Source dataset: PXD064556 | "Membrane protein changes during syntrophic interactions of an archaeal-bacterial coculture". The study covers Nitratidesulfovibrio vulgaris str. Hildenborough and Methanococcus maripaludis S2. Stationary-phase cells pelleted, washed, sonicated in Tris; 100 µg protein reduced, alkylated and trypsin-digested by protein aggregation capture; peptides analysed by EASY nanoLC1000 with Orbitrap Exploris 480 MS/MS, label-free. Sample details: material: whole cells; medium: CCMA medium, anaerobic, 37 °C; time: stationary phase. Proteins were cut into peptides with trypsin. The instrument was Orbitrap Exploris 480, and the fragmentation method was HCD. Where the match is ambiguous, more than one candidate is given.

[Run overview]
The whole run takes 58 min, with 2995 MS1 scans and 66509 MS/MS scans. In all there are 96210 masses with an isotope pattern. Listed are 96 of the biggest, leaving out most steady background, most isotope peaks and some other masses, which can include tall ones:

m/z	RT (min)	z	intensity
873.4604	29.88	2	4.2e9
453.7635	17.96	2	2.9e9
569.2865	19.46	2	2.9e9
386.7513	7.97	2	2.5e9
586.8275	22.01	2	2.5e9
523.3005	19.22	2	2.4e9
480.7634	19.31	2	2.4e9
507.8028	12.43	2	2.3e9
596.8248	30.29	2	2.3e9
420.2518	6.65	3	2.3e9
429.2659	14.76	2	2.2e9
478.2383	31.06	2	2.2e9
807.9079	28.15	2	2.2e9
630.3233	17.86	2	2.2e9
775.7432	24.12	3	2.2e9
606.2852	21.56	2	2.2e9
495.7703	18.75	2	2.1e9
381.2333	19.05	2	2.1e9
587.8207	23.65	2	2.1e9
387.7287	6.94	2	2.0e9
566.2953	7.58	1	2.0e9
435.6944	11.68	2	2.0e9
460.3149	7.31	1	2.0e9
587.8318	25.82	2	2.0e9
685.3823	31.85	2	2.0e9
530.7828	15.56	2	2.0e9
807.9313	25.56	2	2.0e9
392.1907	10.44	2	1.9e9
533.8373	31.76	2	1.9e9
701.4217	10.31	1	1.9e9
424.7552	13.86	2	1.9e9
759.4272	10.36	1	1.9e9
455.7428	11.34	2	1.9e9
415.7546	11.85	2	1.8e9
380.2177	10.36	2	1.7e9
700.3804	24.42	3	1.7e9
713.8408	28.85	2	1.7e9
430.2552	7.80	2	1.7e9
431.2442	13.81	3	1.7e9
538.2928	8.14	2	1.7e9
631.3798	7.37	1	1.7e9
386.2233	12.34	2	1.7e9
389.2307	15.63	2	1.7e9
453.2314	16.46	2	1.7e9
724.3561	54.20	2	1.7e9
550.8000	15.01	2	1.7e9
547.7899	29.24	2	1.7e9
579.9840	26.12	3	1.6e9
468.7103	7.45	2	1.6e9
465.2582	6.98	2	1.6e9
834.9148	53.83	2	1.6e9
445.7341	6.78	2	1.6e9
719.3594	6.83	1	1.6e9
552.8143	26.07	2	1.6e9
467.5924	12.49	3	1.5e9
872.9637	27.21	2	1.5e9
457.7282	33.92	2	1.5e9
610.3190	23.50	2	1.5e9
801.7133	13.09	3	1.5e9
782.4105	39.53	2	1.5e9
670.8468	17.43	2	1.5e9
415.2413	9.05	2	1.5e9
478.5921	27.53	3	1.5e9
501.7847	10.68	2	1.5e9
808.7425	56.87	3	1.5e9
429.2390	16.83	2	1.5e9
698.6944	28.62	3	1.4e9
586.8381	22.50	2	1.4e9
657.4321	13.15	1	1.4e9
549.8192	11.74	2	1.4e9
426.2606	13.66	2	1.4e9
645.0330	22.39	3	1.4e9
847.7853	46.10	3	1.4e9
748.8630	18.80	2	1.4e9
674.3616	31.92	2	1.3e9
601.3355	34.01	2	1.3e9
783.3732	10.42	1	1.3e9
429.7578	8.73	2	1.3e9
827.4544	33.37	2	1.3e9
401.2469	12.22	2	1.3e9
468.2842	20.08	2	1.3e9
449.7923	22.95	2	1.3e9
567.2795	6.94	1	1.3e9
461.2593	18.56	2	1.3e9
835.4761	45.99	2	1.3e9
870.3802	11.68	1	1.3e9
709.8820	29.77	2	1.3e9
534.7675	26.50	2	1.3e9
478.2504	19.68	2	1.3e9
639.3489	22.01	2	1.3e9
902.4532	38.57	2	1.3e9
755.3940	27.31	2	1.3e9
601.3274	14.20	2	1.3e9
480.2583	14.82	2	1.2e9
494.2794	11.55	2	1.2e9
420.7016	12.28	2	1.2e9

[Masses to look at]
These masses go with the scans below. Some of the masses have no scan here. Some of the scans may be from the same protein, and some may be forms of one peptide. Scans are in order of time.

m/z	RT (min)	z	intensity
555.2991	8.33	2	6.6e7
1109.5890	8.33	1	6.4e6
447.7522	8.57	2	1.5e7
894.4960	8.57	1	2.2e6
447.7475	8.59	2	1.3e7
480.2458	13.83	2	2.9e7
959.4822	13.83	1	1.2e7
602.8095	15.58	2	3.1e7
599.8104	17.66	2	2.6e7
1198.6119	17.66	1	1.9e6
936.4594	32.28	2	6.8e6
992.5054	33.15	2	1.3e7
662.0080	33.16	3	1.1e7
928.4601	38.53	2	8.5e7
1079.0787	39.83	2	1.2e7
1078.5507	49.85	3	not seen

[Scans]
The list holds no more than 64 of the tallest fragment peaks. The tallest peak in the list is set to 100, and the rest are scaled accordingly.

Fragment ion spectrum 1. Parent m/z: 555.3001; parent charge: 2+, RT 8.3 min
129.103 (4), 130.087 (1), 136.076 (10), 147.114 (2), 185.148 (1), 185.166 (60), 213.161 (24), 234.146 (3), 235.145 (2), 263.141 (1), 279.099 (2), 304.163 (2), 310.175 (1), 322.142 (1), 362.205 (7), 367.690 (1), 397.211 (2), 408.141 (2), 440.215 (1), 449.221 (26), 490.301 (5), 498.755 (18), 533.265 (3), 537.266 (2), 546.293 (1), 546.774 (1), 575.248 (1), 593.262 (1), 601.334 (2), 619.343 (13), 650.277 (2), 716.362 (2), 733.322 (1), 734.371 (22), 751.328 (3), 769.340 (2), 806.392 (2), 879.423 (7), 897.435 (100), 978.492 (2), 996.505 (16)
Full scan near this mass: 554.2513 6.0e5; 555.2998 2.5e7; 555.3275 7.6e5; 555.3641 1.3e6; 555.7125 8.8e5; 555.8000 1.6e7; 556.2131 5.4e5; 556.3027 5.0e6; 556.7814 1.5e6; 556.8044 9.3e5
Annotation: 129.103 y1-H2O | 130.087 y1-NH3 | 136.076 imm. Y | 147.114 y1 | 185.166 a2 | 213.161 b2 | 235.145 int VY-CO | 263.141 int VY | 279.099 int YD | 310.175 y6^2+ | 362.205 y4 | 367.690 y7^2+ | 408.141 int YDE | 440.215 y8-H2O^2+ | 449.221 y8^2+ | 490.301 y5 | 498.755 y9^2+ | 546.293 precursor-H2O^2+ | 601.334 y6-H2O | 619.343 y6 | 716.362 y7-H2O | 734.371 y7 | 879.423 y8-H2O | 897.435 y8 | 978.492 y9-H2O | 996.505 y9
Peptide: IVYDEKGGTK (99%)
Protein: Phosphoenolpyruvate synthase (DVU_1833, Q72B07, Nitratidesulfovibrio vulgaris)

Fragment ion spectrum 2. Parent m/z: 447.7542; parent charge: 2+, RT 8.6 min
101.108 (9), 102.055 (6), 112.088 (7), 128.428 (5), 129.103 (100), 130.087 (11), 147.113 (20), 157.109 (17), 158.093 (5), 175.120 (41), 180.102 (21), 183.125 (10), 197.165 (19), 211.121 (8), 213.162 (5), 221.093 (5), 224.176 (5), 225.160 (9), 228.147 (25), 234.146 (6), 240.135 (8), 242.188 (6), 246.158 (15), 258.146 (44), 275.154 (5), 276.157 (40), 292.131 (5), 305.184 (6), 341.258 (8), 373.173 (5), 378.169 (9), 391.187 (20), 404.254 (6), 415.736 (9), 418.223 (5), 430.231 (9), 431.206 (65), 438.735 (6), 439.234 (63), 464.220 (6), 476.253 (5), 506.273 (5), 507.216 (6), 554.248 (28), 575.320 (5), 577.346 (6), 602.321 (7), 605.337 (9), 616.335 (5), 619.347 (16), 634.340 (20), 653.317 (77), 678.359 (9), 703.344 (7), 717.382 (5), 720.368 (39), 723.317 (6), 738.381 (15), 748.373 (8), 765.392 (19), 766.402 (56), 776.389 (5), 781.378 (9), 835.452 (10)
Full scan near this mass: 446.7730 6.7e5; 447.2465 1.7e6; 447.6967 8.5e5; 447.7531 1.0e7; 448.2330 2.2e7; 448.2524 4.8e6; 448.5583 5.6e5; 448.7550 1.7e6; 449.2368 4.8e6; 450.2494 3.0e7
Annotation: 101.108 a1 | 102.055 imm. E | 129.103 y1-H2O | 130.087 y1-NH3 | 147.113 y1 | 213.162 int IV | 224.176 b2-H2O | 225.160 b2-NH3 | 242.188 b2 | 258.146 y2-H2O | 276.157 y2 | 341.258 b3 | 373.173 y3-H2O | 378.169 int VYD | 391.187 y3 | 439.234 precursor-NH3^2+ | 554.248 y4 | 602.321 b5-NH3 | 619.347 b5 | 653.317 y5 | 766.402 y6
Peptide: KIVYDEK (99%)
Protein: Phosphoenolpyruvate synthase (DVU_1833, Q72B07, Nitratidesulfovibrio vulgaris)

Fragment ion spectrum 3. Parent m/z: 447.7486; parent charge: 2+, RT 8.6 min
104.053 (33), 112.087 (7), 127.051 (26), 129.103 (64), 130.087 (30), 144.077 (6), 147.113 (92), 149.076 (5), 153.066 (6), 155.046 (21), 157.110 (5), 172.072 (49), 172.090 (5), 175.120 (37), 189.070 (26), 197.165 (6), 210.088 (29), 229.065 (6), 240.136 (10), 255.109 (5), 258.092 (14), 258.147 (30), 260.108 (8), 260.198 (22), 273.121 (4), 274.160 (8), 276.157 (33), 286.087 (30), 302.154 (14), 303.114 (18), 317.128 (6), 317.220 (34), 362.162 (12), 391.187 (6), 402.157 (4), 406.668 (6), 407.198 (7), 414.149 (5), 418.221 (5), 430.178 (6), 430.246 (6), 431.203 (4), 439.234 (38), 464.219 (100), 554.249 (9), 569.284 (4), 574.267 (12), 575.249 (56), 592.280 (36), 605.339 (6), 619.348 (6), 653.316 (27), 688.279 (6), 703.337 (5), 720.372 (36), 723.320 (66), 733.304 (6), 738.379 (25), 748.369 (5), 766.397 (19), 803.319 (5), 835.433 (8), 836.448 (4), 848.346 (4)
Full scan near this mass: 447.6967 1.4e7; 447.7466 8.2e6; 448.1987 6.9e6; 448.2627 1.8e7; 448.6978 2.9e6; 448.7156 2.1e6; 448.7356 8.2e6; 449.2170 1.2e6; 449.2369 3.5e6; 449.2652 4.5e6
Same precursor as scan 2 and at about the same time. Recurring here: scan 2's b5, y1, y2, y3, y4, y5 and y6.
Annotation: 129.103 y1-H2O | 130.087 y1-NH3 | 147.113 y1 | 258.147 y2-H2O | 276.157 y2 | 391.187 y3 | 439.234 precursor-NH3^2+ | 554.249 y4 | 619.348 b5 | 653.316 y5 | 766.397 y6
Peptide: KIVYDEK (90%)
Protein: Phosphoenolpyruvate synthase (DVU_1833, Q72B07, Nitratidesulfovibrio vulgaris)
Likely also present: GNMQGMEK (2+), giving 172.072 b2 | 303.114 b3 | 407.198 y3 | 464.219 y4 | 592.280 y5 | 723.320 y6

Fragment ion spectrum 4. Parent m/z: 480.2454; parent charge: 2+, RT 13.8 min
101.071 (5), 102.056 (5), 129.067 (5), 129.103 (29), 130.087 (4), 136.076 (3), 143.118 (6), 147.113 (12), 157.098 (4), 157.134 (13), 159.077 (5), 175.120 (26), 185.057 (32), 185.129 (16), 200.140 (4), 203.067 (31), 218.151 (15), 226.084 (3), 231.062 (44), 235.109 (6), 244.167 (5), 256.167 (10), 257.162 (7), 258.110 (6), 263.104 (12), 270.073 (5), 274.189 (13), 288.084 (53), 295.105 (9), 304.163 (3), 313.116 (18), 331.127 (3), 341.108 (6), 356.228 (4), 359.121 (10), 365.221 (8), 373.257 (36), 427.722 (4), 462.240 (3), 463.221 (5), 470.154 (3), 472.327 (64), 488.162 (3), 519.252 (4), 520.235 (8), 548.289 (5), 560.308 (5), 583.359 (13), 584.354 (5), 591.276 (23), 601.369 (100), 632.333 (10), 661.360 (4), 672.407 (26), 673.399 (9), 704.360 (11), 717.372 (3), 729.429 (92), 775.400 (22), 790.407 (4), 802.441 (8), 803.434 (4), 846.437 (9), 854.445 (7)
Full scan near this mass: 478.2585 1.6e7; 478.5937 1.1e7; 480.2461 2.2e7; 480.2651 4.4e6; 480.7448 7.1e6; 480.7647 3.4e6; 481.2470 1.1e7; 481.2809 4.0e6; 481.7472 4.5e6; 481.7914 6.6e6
Annotation: 101.071 int GA-CO | 102.056 imm. E | 129.067 int GA | 175.120 y1 | 203.067 a2 | 231.062 b2 | 257.162 y2-NH3 | 258.110 int GAE | 270.073 b3-H2O | 274.189 y2 | 288.084 b3 | 331.127 a4 | 341.108 b4-H2O | 356.228 y3-NH3 | 359.121 b4 | 365.221 y7^2+ | 373.257 y3 | 470.154 b5-H2O | 472.327 y4 | 488.162 b5 | 583.359 y5-H2O | 601.369 y5 | 672.407 y6 | 729.429 y7
Peptide: DDGAEVVVR (99%)
Protein: Phosphoenolpyruvate synthase (DVU_1833, Q72B07, Nitratidesulfovibrio vulgaris)
Likely also present: LAALASEER (2+), giving 185.129 b2 | 256.167 b3 | 304.163 y2 | 520.235 y4 | 591.276 y5 | 704.360 y6 | 775.400 y7 | 846.437 y8

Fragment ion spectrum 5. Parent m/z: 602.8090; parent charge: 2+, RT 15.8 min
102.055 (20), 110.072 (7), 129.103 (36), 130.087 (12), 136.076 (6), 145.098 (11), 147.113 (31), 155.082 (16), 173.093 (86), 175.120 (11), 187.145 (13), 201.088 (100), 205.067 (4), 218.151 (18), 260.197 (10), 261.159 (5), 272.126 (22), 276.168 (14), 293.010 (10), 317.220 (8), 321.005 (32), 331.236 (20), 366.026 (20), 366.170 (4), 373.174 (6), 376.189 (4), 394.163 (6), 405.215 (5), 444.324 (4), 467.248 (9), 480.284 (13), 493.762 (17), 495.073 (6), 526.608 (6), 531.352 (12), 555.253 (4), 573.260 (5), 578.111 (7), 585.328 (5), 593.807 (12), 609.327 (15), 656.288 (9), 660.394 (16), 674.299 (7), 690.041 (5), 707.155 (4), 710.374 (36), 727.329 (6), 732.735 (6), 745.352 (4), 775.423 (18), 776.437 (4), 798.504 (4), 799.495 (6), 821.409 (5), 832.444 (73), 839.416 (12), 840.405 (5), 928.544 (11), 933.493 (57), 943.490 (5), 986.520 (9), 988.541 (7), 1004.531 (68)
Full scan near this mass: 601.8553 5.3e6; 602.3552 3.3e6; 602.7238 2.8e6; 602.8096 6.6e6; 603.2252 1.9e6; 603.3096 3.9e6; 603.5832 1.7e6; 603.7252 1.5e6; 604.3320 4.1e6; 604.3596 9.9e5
Annotation: 102.055 imm. E | 129.103 y1-H2O | 130.087 y1-NH3 | 147.113 y1 | 173.093 a2 | 201.088 b2 | 260.197 y2 | 272.126 b3 | 331.236 y3 | 373.174 b4 | 444.324 y4 | 467.248 y9^2+ | 493.762 y10-H2O^2+ | 531.352 y5 | 593.807 precursor-H2O^2+ | 660.394 y6 | 775.423 y7 | 832.444 y8 | 933.493 y9 | 986.520 y10-H2O | 1004.531 y10
Peptide: AEATGDESIAIK (99%)
Protein: Phosphoenolpyruvate synthase (DVU_1833, Q72B07, Nitratidesulfovibrio vulgaris)

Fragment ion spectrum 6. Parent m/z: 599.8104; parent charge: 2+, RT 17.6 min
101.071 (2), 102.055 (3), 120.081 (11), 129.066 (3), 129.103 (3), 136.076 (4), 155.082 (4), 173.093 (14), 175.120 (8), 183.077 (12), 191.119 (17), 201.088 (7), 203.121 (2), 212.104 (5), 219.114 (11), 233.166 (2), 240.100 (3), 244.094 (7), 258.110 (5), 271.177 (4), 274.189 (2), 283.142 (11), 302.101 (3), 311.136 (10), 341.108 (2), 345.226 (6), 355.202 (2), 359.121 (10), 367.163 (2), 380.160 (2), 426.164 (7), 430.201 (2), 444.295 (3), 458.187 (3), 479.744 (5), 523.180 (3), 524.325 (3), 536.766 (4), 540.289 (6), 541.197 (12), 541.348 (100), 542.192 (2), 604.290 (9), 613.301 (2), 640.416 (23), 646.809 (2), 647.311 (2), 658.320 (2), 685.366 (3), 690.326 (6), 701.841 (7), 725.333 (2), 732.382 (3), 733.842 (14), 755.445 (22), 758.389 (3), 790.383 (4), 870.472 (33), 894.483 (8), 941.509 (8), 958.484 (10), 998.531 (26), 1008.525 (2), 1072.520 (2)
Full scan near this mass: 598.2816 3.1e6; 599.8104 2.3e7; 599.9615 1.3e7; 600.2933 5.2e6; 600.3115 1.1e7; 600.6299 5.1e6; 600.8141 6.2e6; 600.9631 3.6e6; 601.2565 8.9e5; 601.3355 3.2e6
Annotation: 101.071 int AG-CO | 102.055 a1 | 129.066 int AG | 173.093 a2 | 175.120 y1 | 183.077 b2-H2O | 201.088 b2 | 240.100 b3-H2O | 244.094 int GAD | 258.110 b3 | 274.189 y2 | 302.101 int ADD | 311.136 b4-H2O | 345.226 y3 | 359.121 int GADD | 426.164 b5-H2O | 444.295 y4 | 524.325 y5-NH3 | 541.197 b6-H2O | 541.348 y5 | 640.416 y6 | 755.445 y7 | 870.472 y8 | 941.509 y9 | 998.531 y10
Peptide: EAGADDVPVAVR (99%)
Protein: Phosphoenolpyruvate synthase (DVU_1833, Q72B07, Nitratidesulfovibrio vulgaris)
Likely also present: AFISSGYNPEKPM[Oxidation]ANR (3+), giving 219.114 b2 | 604.290 y5 | 732.382 y6 | 958.484 y8 | 1072.520 y9

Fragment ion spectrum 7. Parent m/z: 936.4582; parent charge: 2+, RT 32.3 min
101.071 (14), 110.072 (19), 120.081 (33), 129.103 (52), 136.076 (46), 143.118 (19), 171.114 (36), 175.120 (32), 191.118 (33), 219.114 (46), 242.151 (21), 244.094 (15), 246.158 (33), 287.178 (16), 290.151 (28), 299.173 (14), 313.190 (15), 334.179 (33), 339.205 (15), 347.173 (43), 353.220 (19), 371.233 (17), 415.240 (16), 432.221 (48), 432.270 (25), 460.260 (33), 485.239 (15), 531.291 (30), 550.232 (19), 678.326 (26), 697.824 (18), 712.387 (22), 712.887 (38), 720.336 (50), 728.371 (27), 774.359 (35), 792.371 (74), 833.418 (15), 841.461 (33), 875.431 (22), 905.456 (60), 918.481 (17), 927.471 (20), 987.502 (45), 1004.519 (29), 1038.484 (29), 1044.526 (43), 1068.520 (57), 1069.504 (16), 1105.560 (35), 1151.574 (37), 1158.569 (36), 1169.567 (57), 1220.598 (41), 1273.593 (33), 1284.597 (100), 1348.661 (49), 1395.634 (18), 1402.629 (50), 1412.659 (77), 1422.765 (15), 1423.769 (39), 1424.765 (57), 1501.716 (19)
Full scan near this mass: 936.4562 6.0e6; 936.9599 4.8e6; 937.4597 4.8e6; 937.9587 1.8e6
Annotation: 101.071 imm. Q | 120.081 imm. F | 136.076 imm. Y | 143.118 int GL-CO | 171.114 int GL | 175.120 y1 | 191.118 a2 | 219.114 b2 | 242.151 int LQ | 244.094 int QD | 246.158 y2 | 290.151 b3 | 299.173 int GLQ | 347.173 b4 | 432.221 y4 | 460.260 b5 | 531.291 y5 | 678.326 y6 | 697.824 y12-H2O^2+ | 728.371 y7-CH4SO | 774.359 y7-H2O | 792.371 y7 | 841.461 y8-CH4SO | 905.456 y8 | 1004.519 y9-CH4SO | 1068.520 y9 | 1169.567 y10 | 1220.598 y11-CH4SO | 1284.597 y11 | 1348.661 y12-CH4SO | 1395.634 y12-NH3 | 1412.659 y12
Peptide: AFAGLQDTYLNM[Oxidation]VGEAR (99%)
Protein: Phosphoenolpyruvate synthase (DVU_1833, Q72B07, Nitratidesulfovibrio vulgaris)

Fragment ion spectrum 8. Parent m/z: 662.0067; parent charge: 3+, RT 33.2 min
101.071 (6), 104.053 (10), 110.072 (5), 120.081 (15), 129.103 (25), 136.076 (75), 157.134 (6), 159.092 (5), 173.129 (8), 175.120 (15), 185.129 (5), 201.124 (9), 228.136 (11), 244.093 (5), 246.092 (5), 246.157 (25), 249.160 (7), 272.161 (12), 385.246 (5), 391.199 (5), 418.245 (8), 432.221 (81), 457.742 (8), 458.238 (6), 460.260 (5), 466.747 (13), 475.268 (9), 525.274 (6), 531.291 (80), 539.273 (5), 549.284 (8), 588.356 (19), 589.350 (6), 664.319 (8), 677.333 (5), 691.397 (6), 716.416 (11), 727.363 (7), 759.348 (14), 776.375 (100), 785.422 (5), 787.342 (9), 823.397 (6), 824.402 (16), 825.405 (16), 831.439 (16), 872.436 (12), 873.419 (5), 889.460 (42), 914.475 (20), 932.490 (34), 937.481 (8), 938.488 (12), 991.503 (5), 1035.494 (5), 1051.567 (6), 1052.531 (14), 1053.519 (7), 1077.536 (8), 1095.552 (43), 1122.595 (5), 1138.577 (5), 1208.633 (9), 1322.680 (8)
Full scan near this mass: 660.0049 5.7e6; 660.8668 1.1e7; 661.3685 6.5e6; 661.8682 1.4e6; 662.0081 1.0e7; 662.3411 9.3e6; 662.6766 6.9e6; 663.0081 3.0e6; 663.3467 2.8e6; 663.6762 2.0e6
Compared with scan 7, the neutral mass is about 112.10 Da heavier. Recurring here: that scan's y1, y2, y4 and y5.
Annotation: 101.071 imm. Q | 104.053 imm. M | 120.081 imm. F | 136.076 imm. Y | 175.120 y1 | 228.136 int LN | 244.093 int QD | 246.092 int NM | 246.157 y2 | 391.199 int YLN | 418.245 b4 | 432.221 y4 | 457.742 b9-H2O^2+ | 458.238 b5-NH3 | 466.747 b9^2+ | 475.268 b5 | 531.291 y5 | 539.273 b10-H2O^2+ | 588.356 b6 | 716.416 b7 | 727.363 b13^2+ | 759.348 y7-NH3 | 776.375 y7 | 831.439 b8 | 872.436 y8-NH3 | 889.460 y8 | 914.475 b9-H2O | 932.490 b9 | 1035.494 y9-NH3 | 1052.531 y9 | 1077.536 b10-H2O | 1095.552 b10 | 1208.633 b11 | 1322.680 b12
Peptide: KAFAGLQDTYLNMVGEAR (99%)
Protein: Phosphoenolpyruvate synthase (DVU_1833, Q72B07, Nitratidesulfovibrio vulgaris)

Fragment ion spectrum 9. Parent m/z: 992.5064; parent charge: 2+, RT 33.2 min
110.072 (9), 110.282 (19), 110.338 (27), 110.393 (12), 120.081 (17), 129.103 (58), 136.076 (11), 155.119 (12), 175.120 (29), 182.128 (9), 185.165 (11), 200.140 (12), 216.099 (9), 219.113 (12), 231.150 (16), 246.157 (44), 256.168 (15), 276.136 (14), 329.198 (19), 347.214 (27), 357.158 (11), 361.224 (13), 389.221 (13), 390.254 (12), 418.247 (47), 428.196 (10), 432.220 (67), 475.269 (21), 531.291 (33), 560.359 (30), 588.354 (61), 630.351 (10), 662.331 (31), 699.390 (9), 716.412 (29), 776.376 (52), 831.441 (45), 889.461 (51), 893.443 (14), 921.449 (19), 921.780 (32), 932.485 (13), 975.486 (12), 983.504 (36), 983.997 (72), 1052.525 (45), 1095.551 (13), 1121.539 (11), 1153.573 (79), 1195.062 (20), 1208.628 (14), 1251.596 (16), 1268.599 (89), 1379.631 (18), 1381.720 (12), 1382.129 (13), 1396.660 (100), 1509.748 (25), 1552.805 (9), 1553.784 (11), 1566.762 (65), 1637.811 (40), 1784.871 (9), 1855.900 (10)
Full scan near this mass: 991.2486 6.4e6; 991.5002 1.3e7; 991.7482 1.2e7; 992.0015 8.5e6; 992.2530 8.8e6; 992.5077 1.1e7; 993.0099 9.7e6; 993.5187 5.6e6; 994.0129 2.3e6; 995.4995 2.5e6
The same neutral mass as scan 8, at another charge and at about the same time. Shared peaks include scan 8's b11, y1, y2, y4, y5, y7, y8 and y9.
Annotation: 120.081 imm. F | 136.076 imm. Y | 175.120 y1 | 182.128 b2-H2O | 200.140 b2 | 219.113 int AF | 246.157 y2 | 276.136 int FAG | 329.198 b3-H2O | 389.221 int FAGL | 390.254 a4 | 418.247 b4 | 432.220 y4 | 475.269 b5 | 531.291 y5 | 560.359 a6 | 588.354 b6 | 662.331 y6 | 699.390 b7-NH3 | 716.412 b7 | 776.376 y7 | 831.441 b8 | 889.461 y8 | 932.485 b9 | 983.504 precursor-H2O^2+ | 983.997 precursor-NH3^2+ | 1052.525 y9 | 1095.551 b10 | 1153.573 y10 | 1208.628 b11 | 1268.599 y11 | 1379.631 y12-NH3 | 1396.660 y12 | 1509.748 y13 | 1566.762 y14 | 1637.811 y15 | 1784.871 y16 | 1855.900 y17
Peptide: KAFAGLQDTYLNMVGEAR (99%)
Protein: Phosphoenolpyruvate synthase (DVU_1833, Q72B07, Nitratidesulfovibrio vulgaris)

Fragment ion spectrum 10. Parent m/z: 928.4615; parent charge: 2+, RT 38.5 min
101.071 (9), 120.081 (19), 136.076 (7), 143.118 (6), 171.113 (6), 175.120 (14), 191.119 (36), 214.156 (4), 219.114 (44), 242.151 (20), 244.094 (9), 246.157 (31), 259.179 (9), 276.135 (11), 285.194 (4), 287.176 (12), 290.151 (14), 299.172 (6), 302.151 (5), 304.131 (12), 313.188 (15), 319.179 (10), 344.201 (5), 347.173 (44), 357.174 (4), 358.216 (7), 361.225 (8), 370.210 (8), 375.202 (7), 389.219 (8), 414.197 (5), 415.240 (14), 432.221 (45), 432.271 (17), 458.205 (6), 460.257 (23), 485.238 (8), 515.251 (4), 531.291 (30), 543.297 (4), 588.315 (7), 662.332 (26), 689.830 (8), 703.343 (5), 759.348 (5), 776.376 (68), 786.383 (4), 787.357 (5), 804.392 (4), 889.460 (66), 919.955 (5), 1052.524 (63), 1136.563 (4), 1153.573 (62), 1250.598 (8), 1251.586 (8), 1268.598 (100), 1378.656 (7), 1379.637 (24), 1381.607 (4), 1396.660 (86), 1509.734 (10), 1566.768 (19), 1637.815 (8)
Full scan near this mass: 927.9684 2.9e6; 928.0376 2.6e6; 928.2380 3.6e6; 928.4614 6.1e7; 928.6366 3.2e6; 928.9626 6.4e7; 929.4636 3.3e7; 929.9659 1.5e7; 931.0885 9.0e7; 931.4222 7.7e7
Compared with scan 7, the neutral mass is about 15.99 Da lighter. Shared peaks include scan 7's b2, b3, b4, b5, y1, y2, y4 and y5. Moved by the same mass: that scan's y6 to 662.332, y7 to 776.376, y8 to 889.460, y9 to 1052.524, y10 to 1153.573.
Annotation: 101.071 imm. Q | 120.081 imm. F | 136.076 imm. Y | 143.118 int GL-CO | 171.113 int GL | 175.120 y1 | 191.119 a2 | 214.156 int LQ-CO | 219.114 b2 | 242.151 int LQ | 244.094 int QD | 246.157 y2 | 276.135 int FAG | 290.151 b3 | 299.172 int GLQ | 319.179 a4 | 347.173 b4 | 370.210 int AGLQ | 375.202 y3 | 389.219 int FAGL | 432.221 y4 | 460.257 b5 | 531.291 y5 | 588.315 b6 | 662.332 y6 | 689.830 y12-H2O^2+ | 703.343 b7 | 759.348 y7-NH3 | 776.376 y7 | 786.383 b8-H2O | 804.392 b8 | 889.460 y8 | 1052.524 y9 | 1153.573 y10 | 1250.598 y11-H2O | 1268.598 y11 | 1378.656 y12-H2O | 1379.637 y12-NH3 | 1396.660 y12 | 1509.734 y13 | 1566.768 y14 | 1637.815 y15
Peptide: AFAGLQDTYLNMVGEAR (99%)
Protein: Phosphoenolpyruvate synthase (DVU_1833, Q72B07, Nitratidesulfovibrio vulgaris)

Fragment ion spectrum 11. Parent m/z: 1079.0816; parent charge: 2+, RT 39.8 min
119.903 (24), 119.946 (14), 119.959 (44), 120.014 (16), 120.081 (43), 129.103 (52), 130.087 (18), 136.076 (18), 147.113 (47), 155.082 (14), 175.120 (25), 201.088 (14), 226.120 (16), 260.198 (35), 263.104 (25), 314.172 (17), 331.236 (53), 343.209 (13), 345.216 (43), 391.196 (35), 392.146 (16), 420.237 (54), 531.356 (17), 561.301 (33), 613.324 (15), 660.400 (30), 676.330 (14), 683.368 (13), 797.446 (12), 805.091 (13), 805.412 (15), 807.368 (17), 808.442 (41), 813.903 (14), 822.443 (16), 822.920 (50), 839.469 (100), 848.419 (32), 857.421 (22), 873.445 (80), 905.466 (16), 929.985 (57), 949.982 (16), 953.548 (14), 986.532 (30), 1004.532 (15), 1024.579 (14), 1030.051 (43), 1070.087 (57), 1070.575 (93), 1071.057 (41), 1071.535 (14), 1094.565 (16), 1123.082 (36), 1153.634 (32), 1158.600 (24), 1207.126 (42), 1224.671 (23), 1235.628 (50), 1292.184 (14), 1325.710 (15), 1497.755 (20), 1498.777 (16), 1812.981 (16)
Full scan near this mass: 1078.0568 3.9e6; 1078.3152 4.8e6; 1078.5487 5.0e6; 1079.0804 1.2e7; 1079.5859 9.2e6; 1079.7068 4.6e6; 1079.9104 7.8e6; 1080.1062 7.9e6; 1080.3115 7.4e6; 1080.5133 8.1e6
Relative to scan 5, this peptide measures about 952.55 Da heavier. Recurring here: scan 5's y1, y2, y3, y5, y6 and y10. Moved by the same mass: scan 5's b2 to 1153.634 (b11 here), b3 to 1224.671 (b12 here), b4 to 1325.710 (b13 here).
Annotation: 129.103 y1-H2O | 130.087 y1-NH3 | 147.113 y1 | 201.088 b2 | 260.198 y2 | 314.172 b3 | 331.236 y3 | 531.356 y5 | 613.324 b6 | 660.400 y6 | 683.368 b14-NH3^2+ | 797.446 b8 | 808.442 y16^2+ | 813.903 b16^2+ | 848.419 b17-H2O^2+ | 857.421 b17^2+ | 905.466 b18-NH3^2+ | 953.548 b9 | 986.532 y10-H2O | 1004.532 y10 | 1024.579 b10 | 1070.087 precursor-H2O^2+ | 1070.575 precursor-NH3^2+ | 1153.634 b11 | 1224.671 b12 | 1325.710 b13 | 1497.755 b15
Peptide: EAILDALARAEATGDESIAIK (98%)
Protein: Phosphoenolpyruvate synthase (DVU_1833, Q72B07, Nitratidesulfovibrio vulgaris)

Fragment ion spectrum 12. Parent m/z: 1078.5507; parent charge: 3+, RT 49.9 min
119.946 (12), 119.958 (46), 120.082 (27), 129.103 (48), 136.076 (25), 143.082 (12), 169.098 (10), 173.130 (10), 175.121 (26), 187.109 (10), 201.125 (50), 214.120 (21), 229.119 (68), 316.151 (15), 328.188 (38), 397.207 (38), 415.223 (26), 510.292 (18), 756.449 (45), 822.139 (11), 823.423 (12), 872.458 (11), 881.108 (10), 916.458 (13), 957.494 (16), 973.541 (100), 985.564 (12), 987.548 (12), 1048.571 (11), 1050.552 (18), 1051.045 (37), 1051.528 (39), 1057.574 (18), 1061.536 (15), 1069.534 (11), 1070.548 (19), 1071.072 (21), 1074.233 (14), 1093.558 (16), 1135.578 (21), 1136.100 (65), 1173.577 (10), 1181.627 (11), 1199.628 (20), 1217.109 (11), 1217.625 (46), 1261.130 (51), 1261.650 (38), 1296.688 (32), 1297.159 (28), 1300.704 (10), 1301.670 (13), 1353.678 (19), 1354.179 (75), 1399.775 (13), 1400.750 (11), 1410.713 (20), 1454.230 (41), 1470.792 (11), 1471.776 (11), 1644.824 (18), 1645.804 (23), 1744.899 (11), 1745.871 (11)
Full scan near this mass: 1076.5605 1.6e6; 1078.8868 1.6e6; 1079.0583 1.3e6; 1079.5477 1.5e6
Annotation: 120.082 imm. F | 136.076 imm. Y | 175.121 y1 | 201.125 a2 | 214.120 int VGG | 229.119 b2 | 316.151 int SID | 328.188 b3 | 397.207 b4-H2O | 415.223 b4 | 510.292 b5-H2O | 872.458 y15^2+ | 957.494 y17^2+ | 987.548 y7 | 1050.552 y19^2+ | 1051.045 y19^2+ isotope | 1135.578 y21^2+ | 1173.577 b12-H2O | 1181.627 y9-H2O | 1199.628 y9 | 1217.109 y22^2+ | 1261.650 b25^2+ | 1353.678 y25^2+ | 1644.824 y14
Peptide: DLVSIDASYGLGEAVVGGMVTPDKFYVFQR (90%)
Protein: Phosphoenolpyruvate synthase (DVU_1833, Q72B07, Nitratidesulfovibrio vulgaris)

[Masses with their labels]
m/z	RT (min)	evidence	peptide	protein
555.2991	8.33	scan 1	IVYDEKGGTK	Phosphoenolpyruvate synthase (Q72B07)
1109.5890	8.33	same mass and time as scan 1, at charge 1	IVYDEKGGTK	Phosphoenolpyruvate synthase (Q72B07)
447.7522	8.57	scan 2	KIVYDEK	Phosphoenolpyruvate synthase (Q72B07)
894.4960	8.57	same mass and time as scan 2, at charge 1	KIVYDEK	Phosphoenolpyruvate synthase (Q72B07)
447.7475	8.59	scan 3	KIVYDEK	Phosphoenolpyruvate synthase (Q72B07)
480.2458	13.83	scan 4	DDGAEVVVR	Phosphoenolpyruvate synthase (Q72B07)
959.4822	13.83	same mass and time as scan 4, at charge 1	DDGAEVVVR	Phosphoenolpyruvate synthase (Q72B07)
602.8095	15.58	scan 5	AEATGDESIAIK	Phosphoenolpyruvate synthase (Q72B07)
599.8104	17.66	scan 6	EAGADDVPVAVR	Phosphoenolpyruvate synthase (Q72B07)
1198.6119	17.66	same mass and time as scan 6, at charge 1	EAGADDVPVAVR	Phosphoenolpyruvate synthase (Q72B07)
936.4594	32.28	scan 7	AFAGLQDTYLNM[Oxidation]VGEAR	Phosphoenolpyruvate synthase (Q72B07)
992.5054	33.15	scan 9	KAFAGLQDTYLNMVGEAR	Phosphoenolpyruvate synthase (Q72B07)
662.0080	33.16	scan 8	KAFAGLQDTYLNMVGEAR	Phosphoenolpyruvate synthase (Q72B07)
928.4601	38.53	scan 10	AFAGLQDTYLNMVGEAR	Phosphoenolpyruvate synthase (Q72B07)
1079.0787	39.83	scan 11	EAILDALARAEATGDESIAIK	Phosphoenolpyruvate synthase (Q72B07)
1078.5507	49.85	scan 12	DLVSIDASYGLGEAVVGGMVTPDKFYVFQR	Phosphoenolpyruvate synthase (Q72B07)

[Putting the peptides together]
- Scans 1, 2, 3, 4, 5, 6, 7, 8, 9, 10, 11 and 12: 9 peptides of Phosphoenolpyruvate synthase (DVU_1833, Q72B07, Nitratidesulfovibrio vulgaris). These scans cover residues 193-204, 215-232, 255-275, 319-357 and 365-375 of its 1191 residues.